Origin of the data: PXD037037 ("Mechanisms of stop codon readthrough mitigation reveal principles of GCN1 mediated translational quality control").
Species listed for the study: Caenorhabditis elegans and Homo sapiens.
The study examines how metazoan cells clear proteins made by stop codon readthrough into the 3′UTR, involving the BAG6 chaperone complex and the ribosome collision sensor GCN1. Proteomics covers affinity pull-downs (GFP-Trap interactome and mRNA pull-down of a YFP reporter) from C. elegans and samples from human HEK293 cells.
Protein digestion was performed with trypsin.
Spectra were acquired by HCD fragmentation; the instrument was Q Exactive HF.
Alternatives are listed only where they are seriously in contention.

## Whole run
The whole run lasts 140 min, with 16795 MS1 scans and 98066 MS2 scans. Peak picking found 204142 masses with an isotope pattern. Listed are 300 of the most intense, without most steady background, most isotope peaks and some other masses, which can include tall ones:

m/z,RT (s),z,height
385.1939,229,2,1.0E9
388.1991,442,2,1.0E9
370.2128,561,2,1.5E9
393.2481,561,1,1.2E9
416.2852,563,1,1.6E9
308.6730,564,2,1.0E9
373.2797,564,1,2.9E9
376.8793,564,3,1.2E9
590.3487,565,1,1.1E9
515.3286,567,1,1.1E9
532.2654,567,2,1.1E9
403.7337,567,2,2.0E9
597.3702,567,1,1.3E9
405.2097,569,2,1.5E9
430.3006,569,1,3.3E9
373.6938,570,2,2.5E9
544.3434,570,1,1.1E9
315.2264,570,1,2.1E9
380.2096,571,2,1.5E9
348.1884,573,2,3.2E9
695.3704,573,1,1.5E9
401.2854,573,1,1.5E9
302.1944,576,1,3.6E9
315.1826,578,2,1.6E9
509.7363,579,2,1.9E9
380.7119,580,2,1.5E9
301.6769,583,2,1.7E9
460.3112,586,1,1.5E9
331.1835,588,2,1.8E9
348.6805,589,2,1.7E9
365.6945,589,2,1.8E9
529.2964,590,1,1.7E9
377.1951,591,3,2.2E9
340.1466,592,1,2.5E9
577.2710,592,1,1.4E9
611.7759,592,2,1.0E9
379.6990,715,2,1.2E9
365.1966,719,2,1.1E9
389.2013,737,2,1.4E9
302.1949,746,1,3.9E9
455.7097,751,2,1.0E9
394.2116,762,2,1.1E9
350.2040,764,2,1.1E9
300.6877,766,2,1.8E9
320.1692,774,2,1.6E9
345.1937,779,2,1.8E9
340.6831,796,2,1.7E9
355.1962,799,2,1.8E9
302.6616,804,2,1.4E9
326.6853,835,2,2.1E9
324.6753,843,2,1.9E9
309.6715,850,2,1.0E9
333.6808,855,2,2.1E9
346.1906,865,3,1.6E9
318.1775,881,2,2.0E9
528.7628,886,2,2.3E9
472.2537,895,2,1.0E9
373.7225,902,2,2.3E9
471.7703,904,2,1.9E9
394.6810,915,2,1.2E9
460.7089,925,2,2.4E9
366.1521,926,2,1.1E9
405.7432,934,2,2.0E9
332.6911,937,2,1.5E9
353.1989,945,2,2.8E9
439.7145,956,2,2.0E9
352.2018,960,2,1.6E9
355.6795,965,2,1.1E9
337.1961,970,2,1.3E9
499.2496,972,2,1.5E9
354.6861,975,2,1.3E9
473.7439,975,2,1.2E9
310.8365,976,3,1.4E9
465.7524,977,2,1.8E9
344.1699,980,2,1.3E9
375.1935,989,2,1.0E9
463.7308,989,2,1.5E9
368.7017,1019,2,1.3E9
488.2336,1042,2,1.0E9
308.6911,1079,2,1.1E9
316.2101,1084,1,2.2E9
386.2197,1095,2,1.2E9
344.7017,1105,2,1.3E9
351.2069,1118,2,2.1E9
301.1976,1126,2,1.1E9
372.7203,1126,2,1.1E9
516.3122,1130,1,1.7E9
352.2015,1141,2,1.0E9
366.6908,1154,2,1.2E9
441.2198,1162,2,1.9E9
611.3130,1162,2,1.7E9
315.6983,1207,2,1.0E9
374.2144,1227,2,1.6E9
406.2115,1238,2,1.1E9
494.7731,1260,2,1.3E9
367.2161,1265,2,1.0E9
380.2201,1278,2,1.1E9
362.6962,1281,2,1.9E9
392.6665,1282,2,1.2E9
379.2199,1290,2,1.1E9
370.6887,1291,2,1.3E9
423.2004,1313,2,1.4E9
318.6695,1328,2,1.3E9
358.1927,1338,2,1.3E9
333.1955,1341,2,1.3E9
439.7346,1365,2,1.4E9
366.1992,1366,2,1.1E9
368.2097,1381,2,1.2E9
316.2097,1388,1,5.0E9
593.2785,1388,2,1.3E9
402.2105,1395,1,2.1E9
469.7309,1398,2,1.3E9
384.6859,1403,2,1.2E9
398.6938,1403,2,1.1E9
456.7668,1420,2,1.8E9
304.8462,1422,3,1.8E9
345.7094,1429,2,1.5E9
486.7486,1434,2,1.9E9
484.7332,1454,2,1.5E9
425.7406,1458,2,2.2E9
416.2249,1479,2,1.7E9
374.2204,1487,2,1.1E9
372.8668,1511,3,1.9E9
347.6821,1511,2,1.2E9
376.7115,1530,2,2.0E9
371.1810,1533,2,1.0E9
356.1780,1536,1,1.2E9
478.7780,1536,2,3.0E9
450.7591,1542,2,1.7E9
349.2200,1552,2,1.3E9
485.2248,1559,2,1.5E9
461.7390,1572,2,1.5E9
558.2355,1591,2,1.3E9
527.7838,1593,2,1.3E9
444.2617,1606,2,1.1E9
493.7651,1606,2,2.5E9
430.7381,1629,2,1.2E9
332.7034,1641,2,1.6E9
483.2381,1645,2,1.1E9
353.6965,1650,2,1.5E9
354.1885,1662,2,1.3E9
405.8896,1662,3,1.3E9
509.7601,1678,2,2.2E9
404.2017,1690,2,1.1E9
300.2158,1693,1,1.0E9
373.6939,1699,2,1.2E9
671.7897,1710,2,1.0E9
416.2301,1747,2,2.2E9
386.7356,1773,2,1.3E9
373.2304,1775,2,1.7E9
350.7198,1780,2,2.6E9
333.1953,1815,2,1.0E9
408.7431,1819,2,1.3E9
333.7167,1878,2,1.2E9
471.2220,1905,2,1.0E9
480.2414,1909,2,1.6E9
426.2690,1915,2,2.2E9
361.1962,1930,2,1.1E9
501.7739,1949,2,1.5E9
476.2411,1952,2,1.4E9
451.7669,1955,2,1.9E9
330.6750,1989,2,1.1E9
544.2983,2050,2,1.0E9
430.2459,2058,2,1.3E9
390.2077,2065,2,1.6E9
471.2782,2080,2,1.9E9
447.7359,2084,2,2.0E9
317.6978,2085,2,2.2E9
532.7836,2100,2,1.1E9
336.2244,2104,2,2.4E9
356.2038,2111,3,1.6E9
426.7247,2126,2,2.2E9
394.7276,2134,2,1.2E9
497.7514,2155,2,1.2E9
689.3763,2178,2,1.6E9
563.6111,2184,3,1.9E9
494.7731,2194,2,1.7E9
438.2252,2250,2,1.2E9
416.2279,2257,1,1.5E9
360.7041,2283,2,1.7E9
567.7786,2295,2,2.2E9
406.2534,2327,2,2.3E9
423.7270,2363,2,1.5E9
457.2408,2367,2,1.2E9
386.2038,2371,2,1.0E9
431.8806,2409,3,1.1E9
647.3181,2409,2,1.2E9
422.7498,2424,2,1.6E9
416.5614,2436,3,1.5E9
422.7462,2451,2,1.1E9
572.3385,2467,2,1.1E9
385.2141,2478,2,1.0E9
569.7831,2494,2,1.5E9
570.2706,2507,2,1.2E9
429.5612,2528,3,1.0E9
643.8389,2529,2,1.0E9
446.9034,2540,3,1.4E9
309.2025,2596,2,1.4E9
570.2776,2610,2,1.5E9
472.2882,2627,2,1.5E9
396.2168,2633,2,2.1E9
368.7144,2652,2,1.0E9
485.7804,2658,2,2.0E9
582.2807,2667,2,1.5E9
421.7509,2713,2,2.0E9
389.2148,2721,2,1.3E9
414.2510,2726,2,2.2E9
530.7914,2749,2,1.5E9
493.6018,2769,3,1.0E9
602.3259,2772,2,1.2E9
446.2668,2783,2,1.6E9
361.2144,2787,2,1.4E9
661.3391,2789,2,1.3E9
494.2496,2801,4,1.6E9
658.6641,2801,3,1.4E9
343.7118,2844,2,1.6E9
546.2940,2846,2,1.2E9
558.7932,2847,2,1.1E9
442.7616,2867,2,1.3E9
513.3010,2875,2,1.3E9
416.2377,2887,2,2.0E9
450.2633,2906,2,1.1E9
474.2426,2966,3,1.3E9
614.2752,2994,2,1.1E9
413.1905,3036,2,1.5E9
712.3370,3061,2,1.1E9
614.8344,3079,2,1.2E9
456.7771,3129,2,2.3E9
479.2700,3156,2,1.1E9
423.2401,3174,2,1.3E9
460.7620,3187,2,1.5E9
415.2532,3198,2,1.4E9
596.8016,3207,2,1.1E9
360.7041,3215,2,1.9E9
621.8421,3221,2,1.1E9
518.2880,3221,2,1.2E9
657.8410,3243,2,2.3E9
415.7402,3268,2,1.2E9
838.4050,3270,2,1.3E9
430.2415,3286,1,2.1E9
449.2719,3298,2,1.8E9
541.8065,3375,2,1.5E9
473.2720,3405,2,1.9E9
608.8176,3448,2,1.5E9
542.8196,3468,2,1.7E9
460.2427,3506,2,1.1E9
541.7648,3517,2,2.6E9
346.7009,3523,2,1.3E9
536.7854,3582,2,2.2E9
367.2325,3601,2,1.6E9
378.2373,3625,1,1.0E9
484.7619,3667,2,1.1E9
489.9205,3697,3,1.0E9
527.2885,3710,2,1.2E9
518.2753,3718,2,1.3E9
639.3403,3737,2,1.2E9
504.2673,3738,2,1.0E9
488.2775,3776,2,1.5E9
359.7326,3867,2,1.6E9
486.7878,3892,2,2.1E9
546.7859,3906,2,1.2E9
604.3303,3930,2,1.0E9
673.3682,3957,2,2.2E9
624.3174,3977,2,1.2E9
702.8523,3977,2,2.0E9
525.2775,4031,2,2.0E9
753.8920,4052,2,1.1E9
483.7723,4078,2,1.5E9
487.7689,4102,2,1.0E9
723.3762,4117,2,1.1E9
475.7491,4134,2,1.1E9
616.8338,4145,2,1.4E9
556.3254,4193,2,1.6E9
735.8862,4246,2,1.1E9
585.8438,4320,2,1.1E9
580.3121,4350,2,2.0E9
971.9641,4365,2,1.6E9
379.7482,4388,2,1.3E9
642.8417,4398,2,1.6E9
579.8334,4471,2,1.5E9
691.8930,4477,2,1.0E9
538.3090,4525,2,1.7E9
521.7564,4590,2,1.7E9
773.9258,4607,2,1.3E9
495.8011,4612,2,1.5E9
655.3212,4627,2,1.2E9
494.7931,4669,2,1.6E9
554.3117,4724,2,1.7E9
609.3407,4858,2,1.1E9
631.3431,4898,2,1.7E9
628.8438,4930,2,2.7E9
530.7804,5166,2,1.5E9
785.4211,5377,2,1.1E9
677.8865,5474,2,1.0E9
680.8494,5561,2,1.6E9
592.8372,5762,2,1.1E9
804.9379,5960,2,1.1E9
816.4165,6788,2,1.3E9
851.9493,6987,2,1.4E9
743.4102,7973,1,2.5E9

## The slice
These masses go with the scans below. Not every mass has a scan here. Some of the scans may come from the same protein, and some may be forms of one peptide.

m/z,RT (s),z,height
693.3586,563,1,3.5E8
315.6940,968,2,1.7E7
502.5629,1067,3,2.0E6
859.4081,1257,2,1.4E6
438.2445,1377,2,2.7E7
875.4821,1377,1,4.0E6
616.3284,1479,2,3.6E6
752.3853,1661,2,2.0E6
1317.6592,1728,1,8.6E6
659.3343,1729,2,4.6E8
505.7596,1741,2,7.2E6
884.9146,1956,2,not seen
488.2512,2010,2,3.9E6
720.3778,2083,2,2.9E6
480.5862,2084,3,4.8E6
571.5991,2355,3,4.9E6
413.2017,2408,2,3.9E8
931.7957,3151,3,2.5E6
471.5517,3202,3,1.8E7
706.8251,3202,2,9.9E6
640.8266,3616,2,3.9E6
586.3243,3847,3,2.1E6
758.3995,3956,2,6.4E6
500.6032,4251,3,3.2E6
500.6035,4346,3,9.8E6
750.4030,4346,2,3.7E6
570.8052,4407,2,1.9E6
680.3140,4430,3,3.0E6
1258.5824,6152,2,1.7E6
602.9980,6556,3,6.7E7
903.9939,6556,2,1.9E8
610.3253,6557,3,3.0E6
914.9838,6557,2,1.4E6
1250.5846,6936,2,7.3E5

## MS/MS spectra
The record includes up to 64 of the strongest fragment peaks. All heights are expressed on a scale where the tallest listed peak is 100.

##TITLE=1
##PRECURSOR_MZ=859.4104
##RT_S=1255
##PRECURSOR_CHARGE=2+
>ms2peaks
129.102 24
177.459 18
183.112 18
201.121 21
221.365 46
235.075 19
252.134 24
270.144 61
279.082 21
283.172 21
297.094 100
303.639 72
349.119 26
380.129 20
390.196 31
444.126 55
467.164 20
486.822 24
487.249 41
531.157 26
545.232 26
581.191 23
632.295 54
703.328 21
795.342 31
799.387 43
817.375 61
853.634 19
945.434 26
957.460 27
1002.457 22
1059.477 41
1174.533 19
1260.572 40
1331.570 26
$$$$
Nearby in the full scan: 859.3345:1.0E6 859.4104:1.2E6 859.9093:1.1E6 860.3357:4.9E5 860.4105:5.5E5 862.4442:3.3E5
Peaks accounted for: 390.196 = y4, 632.295 = y8, 703.328 = y9 +A, 817.375 = y11 +GG, 945.434 = y13 +GA, 1002.457 = y14 +G, 1059.477 = y15 +G, 1331.570 = y18 +ASN, 201.121 = b2 +LS, 129.102 = y1-H2O, 183.112 = b2-H2O, 270.144 = b3-H2O
ID: LSSVASNGGGAGGAGGGAAGDK (0.90)
From: Zinc finger protein 503 (ZNF503, Q96F45, Homo sapiens)

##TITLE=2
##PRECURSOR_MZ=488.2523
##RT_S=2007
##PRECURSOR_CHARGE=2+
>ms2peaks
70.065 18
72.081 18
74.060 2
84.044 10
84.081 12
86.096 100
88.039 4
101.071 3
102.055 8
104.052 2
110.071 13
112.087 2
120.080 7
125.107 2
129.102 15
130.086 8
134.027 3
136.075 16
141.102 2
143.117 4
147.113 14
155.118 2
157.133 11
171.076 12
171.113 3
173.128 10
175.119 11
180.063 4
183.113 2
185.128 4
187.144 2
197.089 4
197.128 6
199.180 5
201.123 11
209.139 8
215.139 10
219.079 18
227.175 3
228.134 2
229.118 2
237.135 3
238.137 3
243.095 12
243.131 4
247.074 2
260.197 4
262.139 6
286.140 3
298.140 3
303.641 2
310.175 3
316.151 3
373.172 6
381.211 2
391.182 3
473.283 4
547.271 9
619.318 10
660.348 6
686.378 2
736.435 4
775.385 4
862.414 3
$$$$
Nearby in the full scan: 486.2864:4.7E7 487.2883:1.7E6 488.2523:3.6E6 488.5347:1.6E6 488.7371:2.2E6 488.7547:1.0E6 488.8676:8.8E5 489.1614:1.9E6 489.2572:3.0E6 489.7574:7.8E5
Peaks accounted for: 147.113 = y1 +K, 262.139 = y2 +D, 391.182 = y3 +E, 547.271 = y5 +GV, 660.348 = y6 +I, 775.385 = y7 +D, 862.414 = y8 +S, 201.123 = b2 +LS, 316.151 = b3 +D, 129.102 = y1-H2O, 130.086 = y1-NH3, 373.172 = y3-H2O, 183.113 = b2-H2O, 298.140 = b3-H2O, 173.128 = a2, 143.117 = internal-IG-CO, 171.113 = internal-IG, 229.118 = internal-DI, 286.140 = internal-DIG, 72.081 = immonium V, 84.044 = immonium E-H2O, 84.081 = immonium K-NH3, 86.096 = immonium L/I, 88.039 = immonium D, 102.055 = immonium E
ID: LSDIGVEDK (0.99)
From: Zinc finger protein 503 (ZNF503, Q96F45, Homo sapiens)

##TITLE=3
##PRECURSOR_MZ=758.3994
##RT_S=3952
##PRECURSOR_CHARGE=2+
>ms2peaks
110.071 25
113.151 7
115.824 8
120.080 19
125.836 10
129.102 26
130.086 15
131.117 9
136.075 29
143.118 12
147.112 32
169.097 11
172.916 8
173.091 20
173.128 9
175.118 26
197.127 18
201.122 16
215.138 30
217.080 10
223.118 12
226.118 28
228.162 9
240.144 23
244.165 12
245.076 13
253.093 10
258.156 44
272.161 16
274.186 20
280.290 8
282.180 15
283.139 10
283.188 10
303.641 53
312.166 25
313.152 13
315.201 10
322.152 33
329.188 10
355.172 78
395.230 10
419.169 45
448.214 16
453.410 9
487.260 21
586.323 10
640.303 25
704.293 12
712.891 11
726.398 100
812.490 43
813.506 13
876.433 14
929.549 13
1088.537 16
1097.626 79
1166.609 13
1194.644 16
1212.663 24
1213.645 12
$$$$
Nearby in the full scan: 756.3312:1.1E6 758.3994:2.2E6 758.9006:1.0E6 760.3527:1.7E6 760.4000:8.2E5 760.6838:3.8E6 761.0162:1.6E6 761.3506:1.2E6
Peaks accounted for: 175.118 = y1 +R, 329.188 = y3 +PG, 487.260 = y5 +GT, 586.323 = y6 +V, 812.490 = y8 +IL, 1097.626 = y11 +GID, 1212.663 = y12 +N[Deamidated], 419.169 = b3 +M[Oxidation]RN[Deamidated], 704.293 = b6 +GID, 312.166 = y3-NH3, 1194.644 = y12-H2O, 240.144 = b2-CH4SO, 355.172 = b3-CH4SO, 640.303 = b6-CH4SO, 726.398 = p-CH4SO++
ID: M[Oxidation]RN[Deamidated]GIDILVGTPGR (0.99)
From: Nucleolar RNA helicase 2 (DDX21, Q9NR30, Homo sapiens)

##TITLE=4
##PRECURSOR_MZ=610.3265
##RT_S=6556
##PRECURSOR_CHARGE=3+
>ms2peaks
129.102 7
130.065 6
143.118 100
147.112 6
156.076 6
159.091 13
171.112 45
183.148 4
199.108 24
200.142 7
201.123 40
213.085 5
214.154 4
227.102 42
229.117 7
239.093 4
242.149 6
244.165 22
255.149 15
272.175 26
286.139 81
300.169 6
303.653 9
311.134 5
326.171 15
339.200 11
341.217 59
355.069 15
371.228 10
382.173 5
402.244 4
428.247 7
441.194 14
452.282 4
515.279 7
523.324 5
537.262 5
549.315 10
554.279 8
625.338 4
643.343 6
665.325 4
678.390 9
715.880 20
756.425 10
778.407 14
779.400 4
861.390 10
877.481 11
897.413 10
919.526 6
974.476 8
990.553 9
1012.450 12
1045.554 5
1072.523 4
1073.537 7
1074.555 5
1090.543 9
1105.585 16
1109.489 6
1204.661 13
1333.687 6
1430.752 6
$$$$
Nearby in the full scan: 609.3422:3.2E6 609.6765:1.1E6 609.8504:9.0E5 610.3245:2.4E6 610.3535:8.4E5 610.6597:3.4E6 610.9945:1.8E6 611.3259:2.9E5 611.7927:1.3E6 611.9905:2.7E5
Peaks accounted for: 147.112 = y1 +K, 244.165 = y2 +P, 341.217 = y3 +P, 428.247 = y4 +S, 515.279 = y5 +S, 643.343 = y6 +Q, 756.425 = y7 +I, 1105.585 = y10 +D[Cation:Na]LV, 1204.661 = y11 +V, 1333.687 = y12 +E, 1430.752 = y13 +P, 715.880 = y13++, 171.112 = b2 +GL, 286.139 = b3 +D, 861.390 = b8, 974.476 = b9 +L, 1073.537 = b10 +V, 129.102 = y1-H2O, 625.338 = y6-H2O, 877.481 = y16-H2O++, 143.118 = a2, 1045.554 = a10, 199.108 = internal-PE-CO, 201.123 = internal-LD-CO, 214.154 = internal-IQ-CO, 227.102 = internal-PE, 229.117 = internal-LD, 242.149 = internal-IQ, 326.171 = internal-DIP
ID: GLDIPEVDLVIQSSPPK, carrying a sodium ion in place of a proton (+21.982 Da) at an undetermined site (0.90)
From: Nucleolar RNA helicase 2 (DDX21, Q9NR30, Homo sapiens)

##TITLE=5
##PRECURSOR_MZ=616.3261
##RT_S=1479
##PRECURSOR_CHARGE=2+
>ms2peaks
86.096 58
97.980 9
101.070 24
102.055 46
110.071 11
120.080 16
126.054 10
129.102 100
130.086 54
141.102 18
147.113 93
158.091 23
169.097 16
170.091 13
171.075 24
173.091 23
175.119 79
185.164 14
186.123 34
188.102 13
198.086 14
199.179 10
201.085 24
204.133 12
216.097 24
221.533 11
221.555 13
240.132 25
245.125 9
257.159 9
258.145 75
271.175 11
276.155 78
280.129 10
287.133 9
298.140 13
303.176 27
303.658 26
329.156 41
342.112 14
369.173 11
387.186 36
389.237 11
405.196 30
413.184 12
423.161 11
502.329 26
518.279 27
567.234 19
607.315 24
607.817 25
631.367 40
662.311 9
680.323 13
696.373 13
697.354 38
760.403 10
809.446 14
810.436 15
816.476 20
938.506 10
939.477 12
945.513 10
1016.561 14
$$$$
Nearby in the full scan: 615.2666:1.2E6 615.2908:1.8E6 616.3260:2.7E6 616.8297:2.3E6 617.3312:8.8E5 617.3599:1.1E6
Peaks accounted for: 147.113 = y1 +K, 276.155 = y2 +E, 405.196 = y3 +E, 518.279 = y4 +I, 631.367 = y5 +L, 816.476 = y6 +K[Carbamidomethyl], 945.513 = y7 +E, 1016.561 = y8 +A, 216.097 = b2 +QS, 287.133 = b3 +A, 129.102 = y1-H2O, 130.086 = y1-NH3, 258.145 = y2-H2O, 387.186 = y3-H2O, 198.086 = b2-H2O, 696.373 = b6-H2O, 697.354 = b6-NH3, 809.446 = b7-H2O, 810.436 = b7-NH3, 938.506 = b8-H2O, 939.477 = b8-NH3, 101.070 = a1, 188.102 = a2, 607.315 = p-H2O++, 607.817 = p-NH3++, 173.091 = internal-AE-CO, 201.085 = internal-AE, 86.096 = immonium L/I, 102.055 = immonium E
ID: QSAEK[Carbamidomethyl]LIEEK (0.75)
From: Nucleolar RNA helicase 2 (DDX21, Q9NR30, Homo sapiens), if the peptide is right

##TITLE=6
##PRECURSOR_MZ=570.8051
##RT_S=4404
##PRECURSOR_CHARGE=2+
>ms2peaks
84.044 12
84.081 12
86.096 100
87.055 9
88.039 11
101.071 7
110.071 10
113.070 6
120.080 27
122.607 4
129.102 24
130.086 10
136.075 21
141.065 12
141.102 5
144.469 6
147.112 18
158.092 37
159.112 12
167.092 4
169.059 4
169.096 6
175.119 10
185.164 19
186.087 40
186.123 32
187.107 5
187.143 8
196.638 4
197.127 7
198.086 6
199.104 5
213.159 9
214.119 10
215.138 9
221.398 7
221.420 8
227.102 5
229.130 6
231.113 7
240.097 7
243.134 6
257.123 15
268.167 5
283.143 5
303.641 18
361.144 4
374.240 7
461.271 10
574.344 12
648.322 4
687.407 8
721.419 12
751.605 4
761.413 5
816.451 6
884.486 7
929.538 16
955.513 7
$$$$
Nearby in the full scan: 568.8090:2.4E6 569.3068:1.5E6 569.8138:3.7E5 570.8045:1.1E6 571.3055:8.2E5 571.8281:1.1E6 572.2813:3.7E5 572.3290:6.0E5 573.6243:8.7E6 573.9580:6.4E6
Peaks accounted for: 147.112 = y1 +K, 374.240 = y3 +NL, 461.271 = y4 +S, 721.419 = y6 +FL, 884.486 = y7 +Y, 955.513 = y8 +A, 186.087 = b2 +NA, 257.123 = b3 +A, 129.102 = y1-H2O, 130.086 = y1-NH3, 169.059 = b2-NH3, 240.097 = b3-NH3, 87.055 = a1, 158.092 = a2, 229.130 = a3, 84.081 = immonium K-NH3, 86.096 = immonium L/I, 120.080 = immonium F, 136.075 = immonium Y
ID: NAAYFLSNLK (0.99)
From: Centromere protein U (CENPU, Q71F23, Homo sapiens)

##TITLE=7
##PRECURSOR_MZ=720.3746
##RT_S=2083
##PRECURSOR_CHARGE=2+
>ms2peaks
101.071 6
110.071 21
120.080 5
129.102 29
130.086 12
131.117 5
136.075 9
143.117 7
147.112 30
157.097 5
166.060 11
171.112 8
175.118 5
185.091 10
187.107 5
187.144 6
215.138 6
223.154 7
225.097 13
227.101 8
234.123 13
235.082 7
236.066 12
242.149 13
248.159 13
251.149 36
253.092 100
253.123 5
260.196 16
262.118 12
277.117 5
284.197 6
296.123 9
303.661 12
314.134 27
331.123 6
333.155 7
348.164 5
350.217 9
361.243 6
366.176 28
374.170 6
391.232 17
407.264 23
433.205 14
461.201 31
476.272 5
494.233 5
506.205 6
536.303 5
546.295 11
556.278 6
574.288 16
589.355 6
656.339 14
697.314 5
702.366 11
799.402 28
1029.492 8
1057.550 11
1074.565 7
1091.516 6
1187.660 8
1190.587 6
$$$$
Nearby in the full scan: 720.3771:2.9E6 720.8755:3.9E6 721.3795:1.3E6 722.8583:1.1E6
Peaks accounted for: 147.112 = y1 +K, 248.159 = y2 +T, 361.243 = y3 +L, 476.272 = y4 +D, 589.355 = y5 +L, 1074.565 = y9, 1187.660 = y10 +I, 253.092 = b2 +DH, 366.176 = b3 +I, 494.233 = b4 +Q, 333.155 = b6++ +NG, 129.102 = y1-H2O, 130.086 = y1-NH3, 1057.550 = y9-NH3, 235.082 = b2-H2O, 348.164 = b3-H2O, 225.097 = a2, 101.071 = immonium Q, 110.071 = immonium H
ID: DHIQNGK[Carboxymethyl]LDLTK (0.70)
From: Nucleolar RNA helicase 2 (DDX21, Q9NR30, Homo sapiens), if the peptide is right

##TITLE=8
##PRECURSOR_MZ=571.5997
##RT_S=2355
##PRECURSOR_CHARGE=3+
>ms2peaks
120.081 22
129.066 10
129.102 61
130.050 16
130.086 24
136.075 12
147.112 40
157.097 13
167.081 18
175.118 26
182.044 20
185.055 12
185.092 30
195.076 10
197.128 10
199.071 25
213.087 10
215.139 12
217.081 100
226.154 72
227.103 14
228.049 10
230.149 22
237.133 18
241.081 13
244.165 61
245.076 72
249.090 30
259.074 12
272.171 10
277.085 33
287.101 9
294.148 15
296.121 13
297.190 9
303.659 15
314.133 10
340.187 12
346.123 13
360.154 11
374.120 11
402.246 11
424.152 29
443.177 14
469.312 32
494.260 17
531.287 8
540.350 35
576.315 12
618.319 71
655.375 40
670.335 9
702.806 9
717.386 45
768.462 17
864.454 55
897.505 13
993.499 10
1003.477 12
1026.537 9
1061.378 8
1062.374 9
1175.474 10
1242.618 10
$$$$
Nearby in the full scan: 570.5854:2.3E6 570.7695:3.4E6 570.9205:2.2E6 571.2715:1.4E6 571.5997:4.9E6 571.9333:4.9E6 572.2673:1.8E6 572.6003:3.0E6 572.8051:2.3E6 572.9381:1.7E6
Peaks accounted for: 147.112 = y1 +K, 244.165 = y2 +P, 469.312 = y4 +PK, 540.350 = y5 +A, 655.375 = y6 +D, 768.462 = y7 +I, 897.505 = y8 +E, 1026.537 = y9 +E, 1242.618 = y11 +SE, 670.335 = y12++ +P, 245.076 = b2 +N[Deamidated]E, 374.120 = b3 +E, 129.102 = y1-H2O, 130.086 = y1-NH3, 226.154 = y2-H2O, 228.049 = b2-NH3, 217.081 = a2, 346.123 = a3, 296.121 = internal-EPS-H2O, 297.190 = internal-APK, 314.133 = internal-EPS, 443.177 = internal-EEPS
ID: N[Deamidated]EEPSEEEIDAPKPK (0.95)
From: Nucleolar RNA helicase 2 (DDX21, Q9NR30, Homo sapiens)

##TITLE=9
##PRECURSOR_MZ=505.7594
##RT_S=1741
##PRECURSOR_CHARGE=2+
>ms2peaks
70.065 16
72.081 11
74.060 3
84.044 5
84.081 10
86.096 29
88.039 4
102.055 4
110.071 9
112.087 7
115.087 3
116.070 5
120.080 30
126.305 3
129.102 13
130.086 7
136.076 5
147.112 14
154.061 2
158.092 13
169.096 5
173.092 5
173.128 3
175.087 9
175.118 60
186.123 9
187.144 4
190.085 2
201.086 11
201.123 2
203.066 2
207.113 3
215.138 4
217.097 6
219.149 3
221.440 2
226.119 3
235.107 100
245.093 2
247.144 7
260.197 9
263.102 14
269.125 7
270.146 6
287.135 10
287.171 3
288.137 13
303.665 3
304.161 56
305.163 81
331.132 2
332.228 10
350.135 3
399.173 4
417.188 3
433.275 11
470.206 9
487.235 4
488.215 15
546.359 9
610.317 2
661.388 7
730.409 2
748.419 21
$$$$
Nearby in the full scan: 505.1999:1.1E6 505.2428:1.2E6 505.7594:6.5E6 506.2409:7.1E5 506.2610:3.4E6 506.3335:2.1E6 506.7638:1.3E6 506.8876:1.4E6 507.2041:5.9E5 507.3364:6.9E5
Peaks accounted for: 147.112 = y1 +K, 332.228 = y2 +K[Carbamidomethyl], 433.275 = y3 +T, 546.359 = y4 +I, 661.388 = y5 +D, 748.419 = y6 +S, 263.102 = b2 +DF, 350.135 = b3 +S, 129.102 = y1-H2O, 130.086 = y1-NH3, 730.409 = y6-H2O, 245.093 = b2-H2O, 88.039 = a1, 235.107 = a2, 74.060 = immonium T, 84.081 = immonium K-NH3, 86.096 = immonium L/I, 120.080 = immonium F
ID: DFSDITK[Carbamidomethyl]K (0.90)
From: Nucleolar RNA helicase 2 (DDX21, Q9NR30, Homo sapiens)

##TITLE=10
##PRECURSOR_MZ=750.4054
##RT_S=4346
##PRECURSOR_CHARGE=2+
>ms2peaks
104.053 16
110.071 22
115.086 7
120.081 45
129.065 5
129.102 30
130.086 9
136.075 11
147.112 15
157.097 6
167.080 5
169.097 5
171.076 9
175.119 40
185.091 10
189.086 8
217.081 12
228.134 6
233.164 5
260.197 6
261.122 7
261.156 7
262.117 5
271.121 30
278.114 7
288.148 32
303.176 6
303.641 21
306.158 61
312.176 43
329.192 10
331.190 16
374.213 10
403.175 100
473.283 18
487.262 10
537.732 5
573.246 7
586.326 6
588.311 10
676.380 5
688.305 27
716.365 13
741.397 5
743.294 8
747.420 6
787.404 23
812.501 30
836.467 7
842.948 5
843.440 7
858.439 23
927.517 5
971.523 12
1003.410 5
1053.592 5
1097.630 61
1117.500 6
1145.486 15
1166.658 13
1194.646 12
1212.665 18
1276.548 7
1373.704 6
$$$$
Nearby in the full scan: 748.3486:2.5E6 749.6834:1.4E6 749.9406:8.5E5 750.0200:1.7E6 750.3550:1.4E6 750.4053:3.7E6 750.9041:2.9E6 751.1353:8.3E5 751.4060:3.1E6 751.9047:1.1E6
Compared with scan 3, this peptide measures about 15.99 Da lighter. The peaks in common include scan 3's y1, y3, y5, y6, y8, y11 and y12. Shifted by that mass: that scan's b3 to 403.175, b6 to 688.305.
Peaks accounted for: 175.119 = y1 +R, 329.192 = y3 +PG, 487.262 = y5 +GT, 586.326 = y6 +V, 812.501 = y8 +IL, 927.517 = y9 +D, 1097.630 = y11 +GI, 1212.665 = y12 +N[Deamidated], 288.148 = b2 +MR, 403.175 = b3 +N[Deamidated], 688.305 = b6 +GID, 1194.646 = y12-H2O, 271.121 = b2-NH3, 741.397 = p-H2O++, 129.102 = internal-VG-CO, 157.097 = internal-VG, 104.053 = immonium M
ID: MRN[Deamidated]GIDILVGTPGR (0.99)
From: Nucleolar RNA helicase 2 (DDX21, Q9NR30, Homo sapiens)

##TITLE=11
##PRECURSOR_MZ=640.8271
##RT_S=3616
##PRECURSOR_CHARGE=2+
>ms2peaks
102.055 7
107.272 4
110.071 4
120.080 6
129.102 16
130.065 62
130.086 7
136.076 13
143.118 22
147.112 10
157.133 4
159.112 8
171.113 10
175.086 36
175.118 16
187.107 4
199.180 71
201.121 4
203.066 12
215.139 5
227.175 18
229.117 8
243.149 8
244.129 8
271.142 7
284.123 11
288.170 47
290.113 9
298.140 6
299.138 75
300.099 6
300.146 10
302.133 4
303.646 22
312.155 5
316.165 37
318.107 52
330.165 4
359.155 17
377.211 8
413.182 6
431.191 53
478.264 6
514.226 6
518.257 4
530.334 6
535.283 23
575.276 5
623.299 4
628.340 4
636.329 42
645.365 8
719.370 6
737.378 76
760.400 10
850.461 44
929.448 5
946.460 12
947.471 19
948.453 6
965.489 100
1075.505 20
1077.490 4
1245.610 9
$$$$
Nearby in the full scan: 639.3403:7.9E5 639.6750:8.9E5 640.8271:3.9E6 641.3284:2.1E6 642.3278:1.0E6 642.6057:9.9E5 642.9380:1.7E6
Peaks accounted for: none made
ID: unassigned

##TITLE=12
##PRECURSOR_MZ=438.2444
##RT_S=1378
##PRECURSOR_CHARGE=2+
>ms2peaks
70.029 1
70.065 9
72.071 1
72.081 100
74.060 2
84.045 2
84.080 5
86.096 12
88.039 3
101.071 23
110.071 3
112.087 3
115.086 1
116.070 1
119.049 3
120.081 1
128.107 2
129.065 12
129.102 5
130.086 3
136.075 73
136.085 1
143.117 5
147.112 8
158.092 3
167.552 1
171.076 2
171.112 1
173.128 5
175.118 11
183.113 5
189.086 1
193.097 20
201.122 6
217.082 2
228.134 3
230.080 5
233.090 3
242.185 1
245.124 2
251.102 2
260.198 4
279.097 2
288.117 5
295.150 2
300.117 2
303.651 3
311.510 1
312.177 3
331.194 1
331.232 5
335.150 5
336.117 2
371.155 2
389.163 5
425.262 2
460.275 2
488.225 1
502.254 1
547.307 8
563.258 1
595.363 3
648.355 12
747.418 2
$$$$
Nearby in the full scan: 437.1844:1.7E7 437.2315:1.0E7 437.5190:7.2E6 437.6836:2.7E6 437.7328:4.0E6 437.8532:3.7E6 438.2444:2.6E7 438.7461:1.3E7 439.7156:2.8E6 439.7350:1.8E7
Peaks accounted for: 147.112 = y1 +K, 260.198 = y2 +L, 331.232 = y3 +A, 460.275 = y4 +E, 547.307 = y5 +S, 648.355 = y6 +T, 747.418 = y7 +V, 129.065 = b2 +GA, 228.134 = b3 +V, 129.102 = y1-H2O, 130.086 = y1-NH3, 242.185 = y2-H2O, 101.071 = a2, 143.117 = internal-AV-CO, 171.076 = internal-TS-H2O, 171.112 = internal-AV, 173.128 = internal-VT-CO, 183.113 = internal-VT-H2O, 189.086 = internal-TS, 201.122 = internal-VT, 217.082 = internal-SE, 288.117 = internal-SEA, 389.163 = internal-TSEA, 72.081 = immonium V, 74.060 = immonium T, 84.045 = immonium E-H2O, 84.080 = immonium K-NH3, 86.096 = immonium L/I
ID: GAVTSEALK (0.99)
From: Large ribosomal subunit protein mL54 (MRPL54, Q6P161, Homo sapiens)

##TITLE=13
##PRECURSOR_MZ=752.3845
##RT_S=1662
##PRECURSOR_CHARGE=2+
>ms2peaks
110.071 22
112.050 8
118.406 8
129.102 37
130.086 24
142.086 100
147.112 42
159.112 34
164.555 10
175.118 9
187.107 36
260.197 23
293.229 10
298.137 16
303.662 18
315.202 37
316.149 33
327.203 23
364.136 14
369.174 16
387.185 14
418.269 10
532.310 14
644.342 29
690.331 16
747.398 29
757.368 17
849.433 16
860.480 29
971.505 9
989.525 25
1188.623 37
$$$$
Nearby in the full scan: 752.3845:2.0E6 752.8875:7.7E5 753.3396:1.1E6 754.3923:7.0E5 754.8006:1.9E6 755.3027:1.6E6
Peaks accounted for: 147.112 = y1 +K, 260.197 = y2 +I, 418.269 = y4 +SA, 532.310 = y5 +N, 747.398 = y7 +SQ, 860.480 = y8 +L, 989.525 = y9 +E, 1188.623 = y11 +AQ, 316.149 = b2 +K[Carboxymethyl]E, 387.185 = b3 +A, 757.368 = b6 +QEL, 129.102 = y1-H2O, 130.086 = y1-NH3, 971.505 = y9-H2O, 298.137 = b2-H2O, 369.174 = b3-H2O, 159.112 = a1
ID: K[Carboxymethyl]EAQELSQNSAIK (0.75)
From: Nucleolar RNA helicase 2 (DDX21, Q9NR30, Homo sapiens), if the peptide is right

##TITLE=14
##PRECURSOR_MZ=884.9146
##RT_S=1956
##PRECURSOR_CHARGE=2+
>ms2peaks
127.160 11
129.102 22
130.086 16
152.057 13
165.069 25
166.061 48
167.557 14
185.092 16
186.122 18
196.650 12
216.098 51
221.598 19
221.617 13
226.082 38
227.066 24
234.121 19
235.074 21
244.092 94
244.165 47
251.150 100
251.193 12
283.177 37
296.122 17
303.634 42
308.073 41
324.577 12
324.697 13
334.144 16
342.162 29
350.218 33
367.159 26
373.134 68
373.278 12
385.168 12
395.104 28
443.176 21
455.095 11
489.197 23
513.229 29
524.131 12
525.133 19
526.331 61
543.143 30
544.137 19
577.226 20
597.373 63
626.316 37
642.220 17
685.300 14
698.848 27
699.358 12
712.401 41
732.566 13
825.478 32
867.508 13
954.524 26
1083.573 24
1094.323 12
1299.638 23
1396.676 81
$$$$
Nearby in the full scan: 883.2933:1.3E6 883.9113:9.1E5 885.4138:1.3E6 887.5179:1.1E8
Peaks accounted for: 244.165 = y2 +PK, 526.331 = y4 +PK[Carbamidomethyl], 597.373 = y5 +A, 712.401 = y6 +D, 825.478 = y7 +I, 954.524 = y8 +E, 1083.573 = y9 +E, 1299.638 = y11 +SE, 1396.676 = y12 +P, 698.848 = y12++, 244.092 = b2 +NE, 373.134 = b3 +E, 129.102 = y1-H2O, 130.086 = y1-NH3, 226.082 = b2-H2O, 227.066 = b2-NH3, 216.098 = a2, 185.092 = internal-PS, 283.177 = internal-PK[Carbamidomethyl], 443.176 = internal-EEPS, 685.300 = internal-PSEEEI
ID: NEEPSEEEIDAPK[Carbamidomethyl]PK (0.75)
From: Nucleolar RNA helicase 2 (DDX21, Q9NR30, Homo sapiens), if the peptide is right

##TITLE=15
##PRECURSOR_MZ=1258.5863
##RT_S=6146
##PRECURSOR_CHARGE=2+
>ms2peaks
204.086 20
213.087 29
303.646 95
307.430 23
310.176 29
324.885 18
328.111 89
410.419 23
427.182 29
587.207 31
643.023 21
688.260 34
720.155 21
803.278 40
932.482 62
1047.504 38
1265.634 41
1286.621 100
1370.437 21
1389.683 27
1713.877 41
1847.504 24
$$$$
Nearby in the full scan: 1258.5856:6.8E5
Peaks accounted for: 310.176 = y2 +YK, 1389.683 = y12, 1713.877 = y15 +PVQ, 213.087 = b2 +DP, 328.111 = b3 +D, 427.182 = b4 +V, 587.207 = b5 +C[Carbamidomethyl], 688.260 = b6 +T, 803.278 = b7 +D
ID: DPDVC[Carbamidomethyl]TDPVQLTTYAM[Oxidation]GVNIYK (0.90)
From: Large ribosomal subunit protein mL54 (MRPL54, Q6P161, Homo sapiens)

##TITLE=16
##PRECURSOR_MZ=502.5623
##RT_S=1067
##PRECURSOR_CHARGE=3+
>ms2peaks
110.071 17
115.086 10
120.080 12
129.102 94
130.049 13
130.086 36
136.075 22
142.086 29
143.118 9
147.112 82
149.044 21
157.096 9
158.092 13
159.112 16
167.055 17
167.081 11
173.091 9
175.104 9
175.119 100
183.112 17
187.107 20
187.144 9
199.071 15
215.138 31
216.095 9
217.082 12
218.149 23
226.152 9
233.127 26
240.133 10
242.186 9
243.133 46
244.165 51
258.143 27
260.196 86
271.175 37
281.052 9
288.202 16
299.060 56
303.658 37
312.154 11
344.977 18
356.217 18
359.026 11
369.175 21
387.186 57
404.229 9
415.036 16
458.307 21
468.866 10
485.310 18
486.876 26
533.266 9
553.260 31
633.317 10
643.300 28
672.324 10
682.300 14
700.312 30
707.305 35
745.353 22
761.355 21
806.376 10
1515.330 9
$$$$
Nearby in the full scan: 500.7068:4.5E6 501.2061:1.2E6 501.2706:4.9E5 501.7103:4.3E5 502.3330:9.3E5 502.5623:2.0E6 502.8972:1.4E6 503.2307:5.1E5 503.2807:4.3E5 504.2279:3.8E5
Peaks accounted for: 147.112 = y1 +K, 244.165 = y2 +P, 707.305 = y6, 806.376 = y7 +V, 258.143 = b2 +K[Carboxymethyl]A, 387.186 = b3 +E, 700.312 = b6 +PSE, 129.102 = y1-H2O, 130.086 = y1-NH3, 226.152 = y2-H2O, 157.096 = y3-H2O++, 643.300 = y6-CH4SO, 240.133 = b2-H2O, 369.175 = b3-H2O, 553.260 = b5-H2O, 682.300 = b6-H2O, 159.112 = a1
ID: K[Carboxymethyl]AEPSEVDM[Oxidation]NSPK (0.75)
From: Nucleolar RNA helicase 2 (DDX21, Q9NR30, Homo sapiens), if the peptide is right

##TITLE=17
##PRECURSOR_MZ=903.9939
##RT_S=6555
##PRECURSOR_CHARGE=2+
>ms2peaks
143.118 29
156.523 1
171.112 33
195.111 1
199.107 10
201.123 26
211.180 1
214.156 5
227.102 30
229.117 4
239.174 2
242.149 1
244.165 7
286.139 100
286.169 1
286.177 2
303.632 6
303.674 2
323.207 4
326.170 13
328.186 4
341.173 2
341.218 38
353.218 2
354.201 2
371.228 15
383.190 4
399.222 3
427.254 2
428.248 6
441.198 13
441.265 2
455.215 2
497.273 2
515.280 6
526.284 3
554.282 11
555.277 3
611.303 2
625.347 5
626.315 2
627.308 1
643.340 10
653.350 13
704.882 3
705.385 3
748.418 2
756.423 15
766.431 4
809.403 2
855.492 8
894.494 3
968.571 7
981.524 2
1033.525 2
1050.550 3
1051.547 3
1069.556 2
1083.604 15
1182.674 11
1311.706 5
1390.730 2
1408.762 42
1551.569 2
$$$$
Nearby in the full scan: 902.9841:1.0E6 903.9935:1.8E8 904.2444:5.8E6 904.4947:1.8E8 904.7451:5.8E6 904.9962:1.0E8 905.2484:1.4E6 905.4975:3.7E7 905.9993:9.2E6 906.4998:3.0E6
Relative to scan 4, the neutral mass is about 21.98 Da lighter. Recurring here: that scan's b2, b3, y2, y3, y4, y5, y6 and y7. Shifted by that mass, divided by the ion's charge: scan 4's y10 to 1083.604, y11 to 1182.674, y12 to 1311.706, y13 to 1408.762, y13++ to 704.882.
Peaks accounted for: 244.165 = y2 +PK, 341.218 = y3 +P, 428.248 = y4 +S, 515.280 = y5 +S, 643.340 = y6 +Q, 756.423 = y7 +I, 855.492 = y8 +V, 968.571 = y9 +L, 1083.604 = y10 +D, 1182.674 = y11 +V, 1311.706 = y12 +E, 1408.762 = y13 +P, 704.882 = y13++, 171.112 = b2 +GL, 286.139 = b3 +D, 399.222 = b4 +I, 323.207 = y3-H2O, 497.273 = y5-H2O, 626.315 = y6-NH3, 143.118 = a2, 371.228 = a4, 195.111 = internal-PP, 199.107 = internal-PE-CO, 201.123 = internal-LD-CO, 214.156 = internal-IQ-CO, 227.102 = internal-PE, 229.117 = internal-LD, 242.149 = internal-IQ, 326.170 = internal-DIP, 328.186 = internal-VDL, 427.254 = internal-VDLV, 441.198 = internal-PEVD, 455.215 = internal-DIPE, 554.282 = internal-PEVDL, 653.350 = internal-PEVDLV, 705.385 = y13++ isotope
ID: GLDIPEVDLVIQSSPPK (0.99)
From: Nucleolar RNA helicase 2 (DDX21, Q9NR30, Homo sapiens)

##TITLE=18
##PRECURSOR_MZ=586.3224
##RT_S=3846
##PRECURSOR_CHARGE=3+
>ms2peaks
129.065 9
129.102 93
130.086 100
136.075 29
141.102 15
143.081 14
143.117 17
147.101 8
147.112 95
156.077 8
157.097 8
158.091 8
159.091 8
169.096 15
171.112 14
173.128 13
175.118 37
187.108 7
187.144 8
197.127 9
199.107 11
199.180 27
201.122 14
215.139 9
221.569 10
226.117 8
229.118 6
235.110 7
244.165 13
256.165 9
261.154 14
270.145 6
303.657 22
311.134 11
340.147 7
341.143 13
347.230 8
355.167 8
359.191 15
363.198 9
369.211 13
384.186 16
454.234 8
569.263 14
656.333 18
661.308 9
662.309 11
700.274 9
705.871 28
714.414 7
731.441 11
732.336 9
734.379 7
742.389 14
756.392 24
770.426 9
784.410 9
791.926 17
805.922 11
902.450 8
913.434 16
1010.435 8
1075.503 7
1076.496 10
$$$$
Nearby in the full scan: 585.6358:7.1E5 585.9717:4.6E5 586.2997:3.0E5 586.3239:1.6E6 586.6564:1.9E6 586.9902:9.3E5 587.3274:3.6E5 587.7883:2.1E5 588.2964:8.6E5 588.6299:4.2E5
Peaks accounted for: 147.112 = y1 +K, 347.230 = y3 +TV, 731.441 = y6 +LRD, 143.081 = b2 +AA, 656.333 = b6, 913.434 = b8 +QE, 705.871 = b12++, 756.392 = b13++ +T, 805.922 = b14++ +V, 129.102 = y1-H2O, 130.086 = y1-NH3, 714.414 = y6-NH3, 384.186 = b7-NH3++
ID: AADRLEQELLRDTVK (0.99)
From: Coiled-coil domain-containing protein 137 (CCDC137, Q6PK04, Homo sapiens)

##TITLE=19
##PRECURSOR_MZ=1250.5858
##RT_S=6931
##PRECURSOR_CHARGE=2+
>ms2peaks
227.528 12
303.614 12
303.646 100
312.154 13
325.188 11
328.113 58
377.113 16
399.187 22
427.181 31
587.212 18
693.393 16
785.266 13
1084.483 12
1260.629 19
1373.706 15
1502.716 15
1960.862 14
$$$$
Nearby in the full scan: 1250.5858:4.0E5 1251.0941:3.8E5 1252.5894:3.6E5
Compared with scan 15, the neutral mass is about 16.00 Da lighter. Shared peaks include scan 15's b3, b4 and b5. Moved by the same mass: scan 15's y12 to 1373.706.
Peaks accounted for: 693.393 = y6, 1260.629 = y11, 1373.706 = y12 +L, 328.113 = b3 +DPD, 427.181 = b4 +V, 587.212 = b5 +C[Carbamidomethyl], 785.266 = b7-H2O, 399.187 = a4, 312.154 = internal-PDV, 325.188 = internal-PVQ, 377.113 = internal-C[Carbamidomethyl]TD
ID: DPDVC[Carbamidomethyl]TDPVQLTTYAMGVNIYK (0.90)
From: Large ribosomal subunit protein mL54 (MRPL54, Q6P161, Homo sapiens)

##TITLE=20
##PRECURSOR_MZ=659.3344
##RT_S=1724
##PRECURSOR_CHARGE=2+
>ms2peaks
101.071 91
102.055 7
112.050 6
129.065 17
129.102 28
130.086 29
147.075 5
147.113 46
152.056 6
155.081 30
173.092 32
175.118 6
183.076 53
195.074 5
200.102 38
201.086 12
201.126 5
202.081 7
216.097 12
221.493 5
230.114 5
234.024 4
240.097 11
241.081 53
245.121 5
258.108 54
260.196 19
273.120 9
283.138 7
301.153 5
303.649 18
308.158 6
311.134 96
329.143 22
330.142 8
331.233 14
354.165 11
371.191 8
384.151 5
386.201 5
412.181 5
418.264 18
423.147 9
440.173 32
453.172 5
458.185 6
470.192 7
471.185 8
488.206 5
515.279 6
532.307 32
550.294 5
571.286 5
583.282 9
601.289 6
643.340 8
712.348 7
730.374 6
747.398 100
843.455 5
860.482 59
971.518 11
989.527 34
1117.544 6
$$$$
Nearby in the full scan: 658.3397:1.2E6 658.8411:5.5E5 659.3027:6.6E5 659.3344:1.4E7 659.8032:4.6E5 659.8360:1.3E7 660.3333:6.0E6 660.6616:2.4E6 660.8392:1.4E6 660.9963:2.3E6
Peaks accounted for: 147.113 = y1 +K, 260.196 = y2 +I, 331.233 = y3 +A, 418.264 = y4 +S, 532.307 = y5 +N, 747.398 = y7 +SQ, 860.482 = y8 +L, 989.527 = y9 +E, 201.086 = b2 +EA, 329.143 = b3 +Q, 458.185 = b4 +E, 129.102 = y1-H2O, 130.086 = y1-NH3, 515.279 = y5-NH3, 643.340 = y6-NH3, 730.374 = y7-NH3, 843.455 = y8-NH3, 971.518 = y9-H2O, 550.294 = y10-H2O++, 183.076 = b2-H2O, 311.134 = b3-H2O, 440.173 = b4-H2O, 102.055 = a1, 173.092 = a2, 301.153 = a3, 200.102 = internal-AQ, 202.081 = internal-NS, 216.097 = internal-SQ, 230.114 = internal-QE-CO, 240.097 = internal-QE-H2O, 258.108 = internal-QE, 273.120 = internal-NSA, 330.142 = internal-SQN, 371.191 = internal-QEL, 386.201 = internal-NSAI, 101.071 = immonium Q
ID: EAQELSQNSAIK (0.99)
From: Nucleolar RNA helicase 2 (DDX21, Q9NR30, Homo sapiens)

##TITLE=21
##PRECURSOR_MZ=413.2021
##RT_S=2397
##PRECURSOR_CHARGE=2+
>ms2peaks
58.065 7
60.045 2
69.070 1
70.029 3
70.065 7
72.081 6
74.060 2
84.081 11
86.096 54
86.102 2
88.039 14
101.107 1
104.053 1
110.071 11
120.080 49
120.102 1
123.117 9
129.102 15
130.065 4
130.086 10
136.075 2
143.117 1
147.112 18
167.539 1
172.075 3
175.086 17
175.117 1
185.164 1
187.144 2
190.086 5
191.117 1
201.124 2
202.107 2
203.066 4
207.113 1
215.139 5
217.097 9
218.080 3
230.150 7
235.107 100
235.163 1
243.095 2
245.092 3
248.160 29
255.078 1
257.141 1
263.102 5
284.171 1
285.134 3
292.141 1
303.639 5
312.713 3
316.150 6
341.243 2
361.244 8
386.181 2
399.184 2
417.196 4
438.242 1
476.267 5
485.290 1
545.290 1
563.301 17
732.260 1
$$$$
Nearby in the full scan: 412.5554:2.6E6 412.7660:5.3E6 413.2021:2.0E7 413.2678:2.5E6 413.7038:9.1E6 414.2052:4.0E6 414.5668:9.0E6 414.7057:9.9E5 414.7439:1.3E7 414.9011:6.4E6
Relative to scan 9, the neutral mass is about 185.11 Da lighter. Recurring here: scan 9's b2 and y1. Shifted by that mass: scan 9's y3 to 248.160 (y2 here), y4 to 361.244 (y3 here), y5 to 476.267 (y4 here), y6 to 563.301 (y5 here).
Peaks accounted for: 147.112 = y1 +K, 248.160 = y2 +T, 361.244 = y3 +I, 476.267 = y4 +D, 563.301 = y5 +S, 263.102 = b2 +DF, 129.102 = y1-H2O, 130.086 = y1-NH3, 230.150 = y2-H2O, 545.290 = y5-H2O, 245.092 = b2-H2O, 88.039 = a1, 235.107 = a2, 187.144 = internal-IT-CO, 203.066 = internal-SD, 215.139 = internal-IT, 316.150 = internal-SDI, 417.196 = internal-SDIT, 60.045 = immonium S, 74.060 = immonium T, 84.081 = immonium K-NH3, 86.096 = immonium L/I, 101.107 = immonium K, 120.080 = immonium F
ID: DFSDITK (0.95)
From: Nucleolar RNA helicase 2 (DDX21, Q9NR30, Homo sapiens)

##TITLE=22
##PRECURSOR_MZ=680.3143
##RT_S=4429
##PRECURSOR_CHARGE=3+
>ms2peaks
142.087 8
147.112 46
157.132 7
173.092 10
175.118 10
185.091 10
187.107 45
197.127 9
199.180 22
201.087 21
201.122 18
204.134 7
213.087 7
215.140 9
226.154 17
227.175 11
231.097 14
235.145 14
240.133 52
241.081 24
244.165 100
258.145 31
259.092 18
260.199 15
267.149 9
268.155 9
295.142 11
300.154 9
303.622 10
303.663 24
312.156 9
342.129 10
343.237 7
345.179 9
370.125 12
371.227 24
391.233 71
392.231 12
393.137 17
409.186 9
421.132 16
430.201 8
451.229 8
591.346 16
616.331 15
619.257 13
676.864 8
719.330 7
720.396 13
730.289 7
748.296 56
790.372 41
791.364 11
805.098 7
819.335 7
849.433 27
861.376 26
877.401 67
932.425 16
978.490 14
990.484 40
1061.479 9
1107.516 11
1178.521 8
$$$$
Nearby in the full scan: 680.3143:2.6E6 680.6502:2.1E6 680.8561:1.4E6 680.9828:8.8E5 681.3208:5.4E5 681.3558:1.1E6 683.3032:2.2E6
Peaks accounted for: 147.112 = y1 +K, 244.165 = y2 +P, 391.233 = y3 +F, 591.346 = y5 +TV, 720.396 = y6 +E, 849.433 = y7 +E, 978.490 = y8 +E, 1107.516 = y9 +E, 619.257 = b5, 748.296 = b6 +E, 861.376 = b7 +I, 932.425 = b8 +A, 1061.479 = b9 +E, 226.154 = y2-H2O, 730.289 = b6-H2O
ID: SDK[Carboxymethyl]TEEIAEEEETVFPK (0.70)
From: Nucleolar RNA helicase 2 (DDX21, Q9NR30, Homo sapiens), if the peptide is right

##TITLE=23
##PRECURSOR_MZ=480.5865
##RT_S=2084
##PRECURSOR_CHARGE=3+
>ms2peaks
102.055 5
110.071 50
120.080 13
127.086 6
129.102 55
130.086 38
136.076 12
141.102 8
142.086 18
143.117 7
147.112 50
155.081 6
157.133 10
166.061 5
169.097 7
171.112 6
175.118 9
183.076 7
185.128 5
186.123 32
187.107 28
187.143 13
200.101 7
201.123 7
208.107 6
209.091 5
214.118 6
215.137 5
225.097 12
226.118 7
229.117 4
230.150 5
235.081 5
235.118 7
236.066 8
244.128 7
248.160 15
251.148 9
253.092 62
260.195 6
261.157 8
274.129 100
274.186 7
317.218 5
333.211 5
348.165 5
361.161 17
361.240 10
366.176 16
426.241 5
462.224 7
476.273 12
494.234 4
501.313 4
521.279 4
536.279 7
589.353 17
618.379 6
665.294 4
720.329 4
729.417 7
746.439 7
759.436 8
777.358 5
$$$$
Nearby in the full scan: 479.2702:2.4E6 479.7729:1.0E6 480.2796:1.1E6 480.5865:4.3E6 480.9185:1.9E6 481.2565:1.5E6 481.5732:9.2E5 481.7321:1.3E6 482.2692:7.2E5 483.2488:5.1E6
Peaks accounted for: 147.112 = y1 +K, 248.160 = y2 +T, 361.240 = y3 +L, 476.273 = y4 +D, 589.353 = y5 +L, 253.092 = b2 +DH, 366.176 = b3 +I, 494.234 = b4 +Q, 665.294 = b6 +NG, 129.102 = y1-H2O, 130.086 = y1-NH3, 230.150 = y2-H2O, 235.081 = b2-H2O, 348.165 = b3-H2O, 225.097 = a2, 110.071 = immonium H
ID: DHIQNGK[Carboxymethyl]LDLTK (0.75)
From: Nucleolar RNA helicase 2 (DDX21, Q9NR30, Homo sapiens), if the peptide is right

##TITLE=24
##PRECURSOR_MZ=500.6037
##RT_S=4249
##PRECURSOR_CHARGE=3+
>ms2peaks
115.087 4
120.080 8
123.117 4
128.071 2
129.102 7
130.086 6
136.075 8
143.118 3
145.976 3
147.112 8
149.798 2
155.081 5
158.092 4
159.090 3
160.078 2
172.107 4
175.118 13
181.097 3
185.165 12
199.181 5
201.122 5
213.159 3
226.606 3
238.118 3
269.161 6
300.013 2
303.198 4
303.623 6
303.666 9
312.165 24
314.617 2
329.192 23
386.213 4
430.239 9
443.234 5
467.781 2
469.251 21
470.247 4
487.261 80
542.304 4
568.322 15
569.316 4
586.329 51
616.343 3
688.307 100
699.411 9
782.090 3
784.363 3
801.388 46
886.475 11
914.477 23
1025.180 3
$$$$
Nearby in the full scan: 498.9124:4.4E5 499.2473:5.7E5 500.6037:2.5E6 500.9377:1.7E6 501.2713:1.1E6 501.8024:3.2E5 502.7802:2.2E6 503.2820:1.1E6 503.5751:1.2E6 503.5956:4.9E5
The same neutral mass as scan 10, in a different charge state, but 2 min earlier. Shared peaks include scan 10's b6, y1, y3, y5 and y6.
Peaks accounted for: 175.118 = y1 +R, 329.192 = y3 +PG, 430.239 = y4 +T, 487.261 = y5 +G, 586.329 = y6 +V, 699.411 = y7 +L, 688.307 = b6, 801.388 = b7 +I, 914.477 = b8 +L, 158.092 = y1-NH3, 312.165 = y3-NH3, 469.251 = y5-H2O, 568.322 = y6-H2O, 784.363 = b7-NH3, 886.475 = a8, 155.081 = internal-PG, 185.165 = internal-LV-CO, 213.159 = internal-LV
ID: MRN[Deamidated]GIDILVGTPGR (0.90)
From: Nucleolar RNA helicase 2 (DDX21, Q9NR30, Homo sapiens)

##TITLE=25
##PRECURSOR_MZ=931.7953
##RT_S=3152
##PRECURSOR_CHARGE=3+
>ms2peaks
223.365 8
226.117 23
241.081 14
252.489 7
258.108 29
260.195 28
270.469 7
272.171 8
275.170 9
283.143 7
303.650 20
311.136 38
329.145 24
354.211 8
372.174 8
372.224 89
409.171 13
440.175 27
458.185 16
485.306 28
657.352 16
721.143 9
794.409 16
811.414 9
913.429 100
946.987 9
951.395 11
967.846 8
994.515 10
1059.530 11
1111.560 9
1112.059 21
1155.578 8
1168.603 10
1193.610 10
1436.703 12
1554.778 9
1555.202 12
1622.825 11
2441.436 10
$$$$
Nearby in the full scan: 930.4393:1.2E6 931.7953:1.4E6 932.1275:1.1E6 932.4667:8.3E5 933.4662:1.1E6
Against scan 20, the neutral mass is about 1475.71 Da heavier. The peaks in common include that scan's b3 and b4. Moved by the same mass: scan 20's y1 to 1622.825 (y14 here).
Peaks accounted for: 275.170 = y2 +QK, 372.224 = y3 +P, 485.306 = y4 +I, 657.352 = y6 +GD, 794.409 = y7 +H, 994.515 = y9 +SL, 1193.610 = y11 +AQ, 1436.703 = y13 +QD, 1622.825 = y14 +K[Carboxymethyl], 1112.059 = y20++, 1168.603 = y21++ +L, 329.145 = b3 +EAQ, 458.185 = b4 +E, 354.211 = y3-H2O, 1059.530 = y19-H2O++, 311.136 = b3-H2O, 440.175 = b4-H2O, 226.117 = internal-PQ, 258.108 = internal-QE
ID: EAQELSQNSAIK[Carboxymethyl]QDAQSLHGDIPQK (0.70)
From: Nucleolar RNA helicase 2 (DDX21, Q9NR30, Homo sapiens), if the peptide is right

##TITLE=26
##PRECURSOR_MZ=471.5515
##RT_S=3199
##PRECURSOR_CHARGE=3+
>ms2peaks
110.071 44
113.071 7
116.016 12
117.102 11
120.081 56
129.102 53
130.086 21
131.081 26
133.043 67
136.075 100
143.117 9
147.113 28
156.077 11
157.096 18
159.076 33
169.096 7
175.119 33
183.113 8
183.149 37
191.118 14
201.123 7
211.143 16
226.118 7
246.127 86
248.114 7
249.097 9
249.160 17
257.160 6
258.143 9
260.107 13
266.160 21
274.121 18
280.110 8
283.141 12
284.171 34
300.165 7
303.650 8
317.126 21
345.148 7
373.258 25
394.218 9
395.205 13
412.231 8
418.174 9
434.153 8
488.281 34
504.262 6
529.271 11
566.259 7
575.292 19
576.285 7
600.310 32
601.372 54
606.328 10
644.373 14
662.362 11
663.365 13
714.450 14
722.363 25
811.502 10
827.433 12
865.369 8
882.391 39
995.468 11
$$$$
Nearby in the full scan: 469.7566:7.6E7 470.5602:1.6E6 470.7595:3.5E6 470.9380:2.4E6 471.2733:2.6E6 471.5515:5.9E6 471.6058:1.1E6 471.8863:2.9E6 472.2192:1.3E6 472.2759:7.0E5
Peaks accounted for: 147.113 = y1 +K, 284.171 = y2 +H, 412.231 = y3 +Q, 575.292 = y4 +Y, 722.363 = y5 +F, 882.391 = y6 +C[Carbamidomethyl], 995.468 = y7 +I, 159.076 = b2 +TG, 258.143 = b3 +V, 418.174 = b4 +C[Carbamidomethyl], 129.102 = y1-H2O, 130.086 = y1-NH3, 266.160 = y2-H2O, 394.218 = y3-H2O, 395.205 = y3-NH3, 865.369 = y6-NH3, 131.081 = a2, 317.126 = internal-GVC[Carbamidomethyl], 434.153 = internal-C[Carbamidomethyl]IC[Carbamidomethyl], 110.071 = immonium H, 120.081 = immonium F, 133.043 = immonium C(cam), 136.075 = immonium Y
ID: TGVC[Carbamidomethyl]IC[Carbamidomethyl]FYQHK (0.99)
From: Nucleolar RNA helicase 2 (DDX21, Q9NR30, Homo sapiens)

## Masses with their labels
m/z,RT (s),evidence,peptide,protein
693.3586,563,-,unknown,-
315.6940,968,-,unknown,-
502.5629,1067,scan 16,K[Carboxymethyl]AEPSEVDM[Oxidation]NSPK (uncertain),"DDX21, if the peptide is right"
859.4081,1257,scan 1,LSSVASNGGGAGGAGGGAAGDK,ZNF503
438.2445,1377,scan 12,GAVTSEALK,MRPL54
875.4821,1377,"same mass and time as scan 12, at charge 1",GAVTSEALK,MRPL54
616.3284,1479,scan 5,QSAEK[Carbamidomethyl]LIEEK (uncertain),"DDX21, if the peptide is right"
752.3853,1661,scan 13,K[Carboxymethyl]EAQELSQNSAIK (uncertain),"DDX21, if the peptide is right"
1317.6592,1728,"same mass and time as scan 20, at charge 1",EAQELSQNSAIK,DDX21
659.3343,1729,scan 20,EAQELSQNSAIK,DDX21
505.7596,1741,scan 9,DFSDITK[Carbamidomethyl]K,DDX21
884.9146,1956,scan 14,NEEPSEEEIDAPK[Carbamidomethyl]PK (uncertain),"DDX21, if the peptide is right"
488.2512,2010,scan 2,LSDIGVEDK,ZNF503
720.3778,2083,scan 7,DHIQNGK[Carboxymethyl]LDLTK (uncertain),"DDX21, if the peptide is right"
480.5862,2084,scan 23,DHIQNGK[Carboxymethyl]LDLTK (uncertain),"DDX21, if the peptide is right"
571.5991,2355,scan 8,N[Deamidated]EEPSEEEIDAPKPK,DDX21
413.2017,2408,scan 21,DFSDITK,DDX21
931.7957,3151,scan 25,EAQELSQNSAIK[Carboxymethyl]QDAQSLHGDIPQK (uncertain),"DDX21, if the peptide is right"
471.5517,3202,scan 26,TGVC[Carbamidomethyl]IC[Carbamidomethyl]FYQHK,DDX21
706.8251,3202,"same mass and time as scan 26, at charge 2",TGVC[Carbamidomethyl]IC[Carbamidomethyl]FYQHK,DDX21
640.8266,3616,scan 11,unknown,-
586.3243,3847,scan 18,AADRLEQELLRDTVK,CCDC137
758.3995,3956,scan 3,M[Oxidation]RN[Deamidated]GIDILVGTPGR,DDX21
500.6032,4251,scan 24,MRN[Deamidated]GIDILVGTPGR,DDX21
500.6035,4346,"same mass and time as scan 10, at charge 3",MRN[Deamidated]GIDILVGTPGR,DDX21
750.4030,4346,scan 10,MRN[Deamidated]GIDILVGTPGR,DDX21
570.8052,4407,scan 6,NAAYFLSNLK,CENPU
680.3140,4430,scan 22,SDK[Carboxymethyl]TEEIAEEEETVFPK (uncertain),"DDX21, if the peptide is right"
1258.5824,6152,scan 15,DPDVC[Carbamidomethyl]TDPVQLTTYAM[Oxidation]GVNIYK,MRPL54
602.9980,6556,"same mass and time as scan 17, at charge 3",GLDIPEVDLVIQSSPPK,DDX21
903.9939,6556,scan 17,GLDIPEVDLVIQSSPPK,DDX21
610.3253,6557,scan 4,GLDIPEVDLVIQSSPPK with a sodium ion in place of a proton (+21.982 Da) (unlocalised),DDX21
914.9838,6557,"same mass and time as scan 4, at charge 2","GLDIPEVDLVIQSSPPK and a sodium ion in place of a proton (+21.982 Da), position not fixed by the fragments",DDX21
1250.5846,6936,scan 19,DPDVC[Carbamidomethyl]TDPVQLTTYAMGVNIYK,MRPL54

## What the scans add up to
- Scans 1 and 2: 2 peptides of Zinc finger protein 503 (ZNF503, Q96F45, Homo sapiens). These scans cover residues 134-155 and 164-172 of its 646 residues.
- Scans 3, 4, 8, 9, 10, 17, 20, 21, 24 and 26: 7 peptides of Nucleolar RNA helicase 2 (DDX21, Q9NR30, Homo sapiens). These scans cover residues 117-131, 279-286, 305-318, 450-461, 500-516 and 534-544 of its 783 residues. Scans 5, 7, 13, 14, 16, 22, 23 and 25 may belong here too.
- Scans 12, 15 and 19: 2 peptides of Large ribosomal subunit protein mL54 (MRPL54, Q6P161, Homo sapiens). These scans cover residues 49-79 of its 138 residues.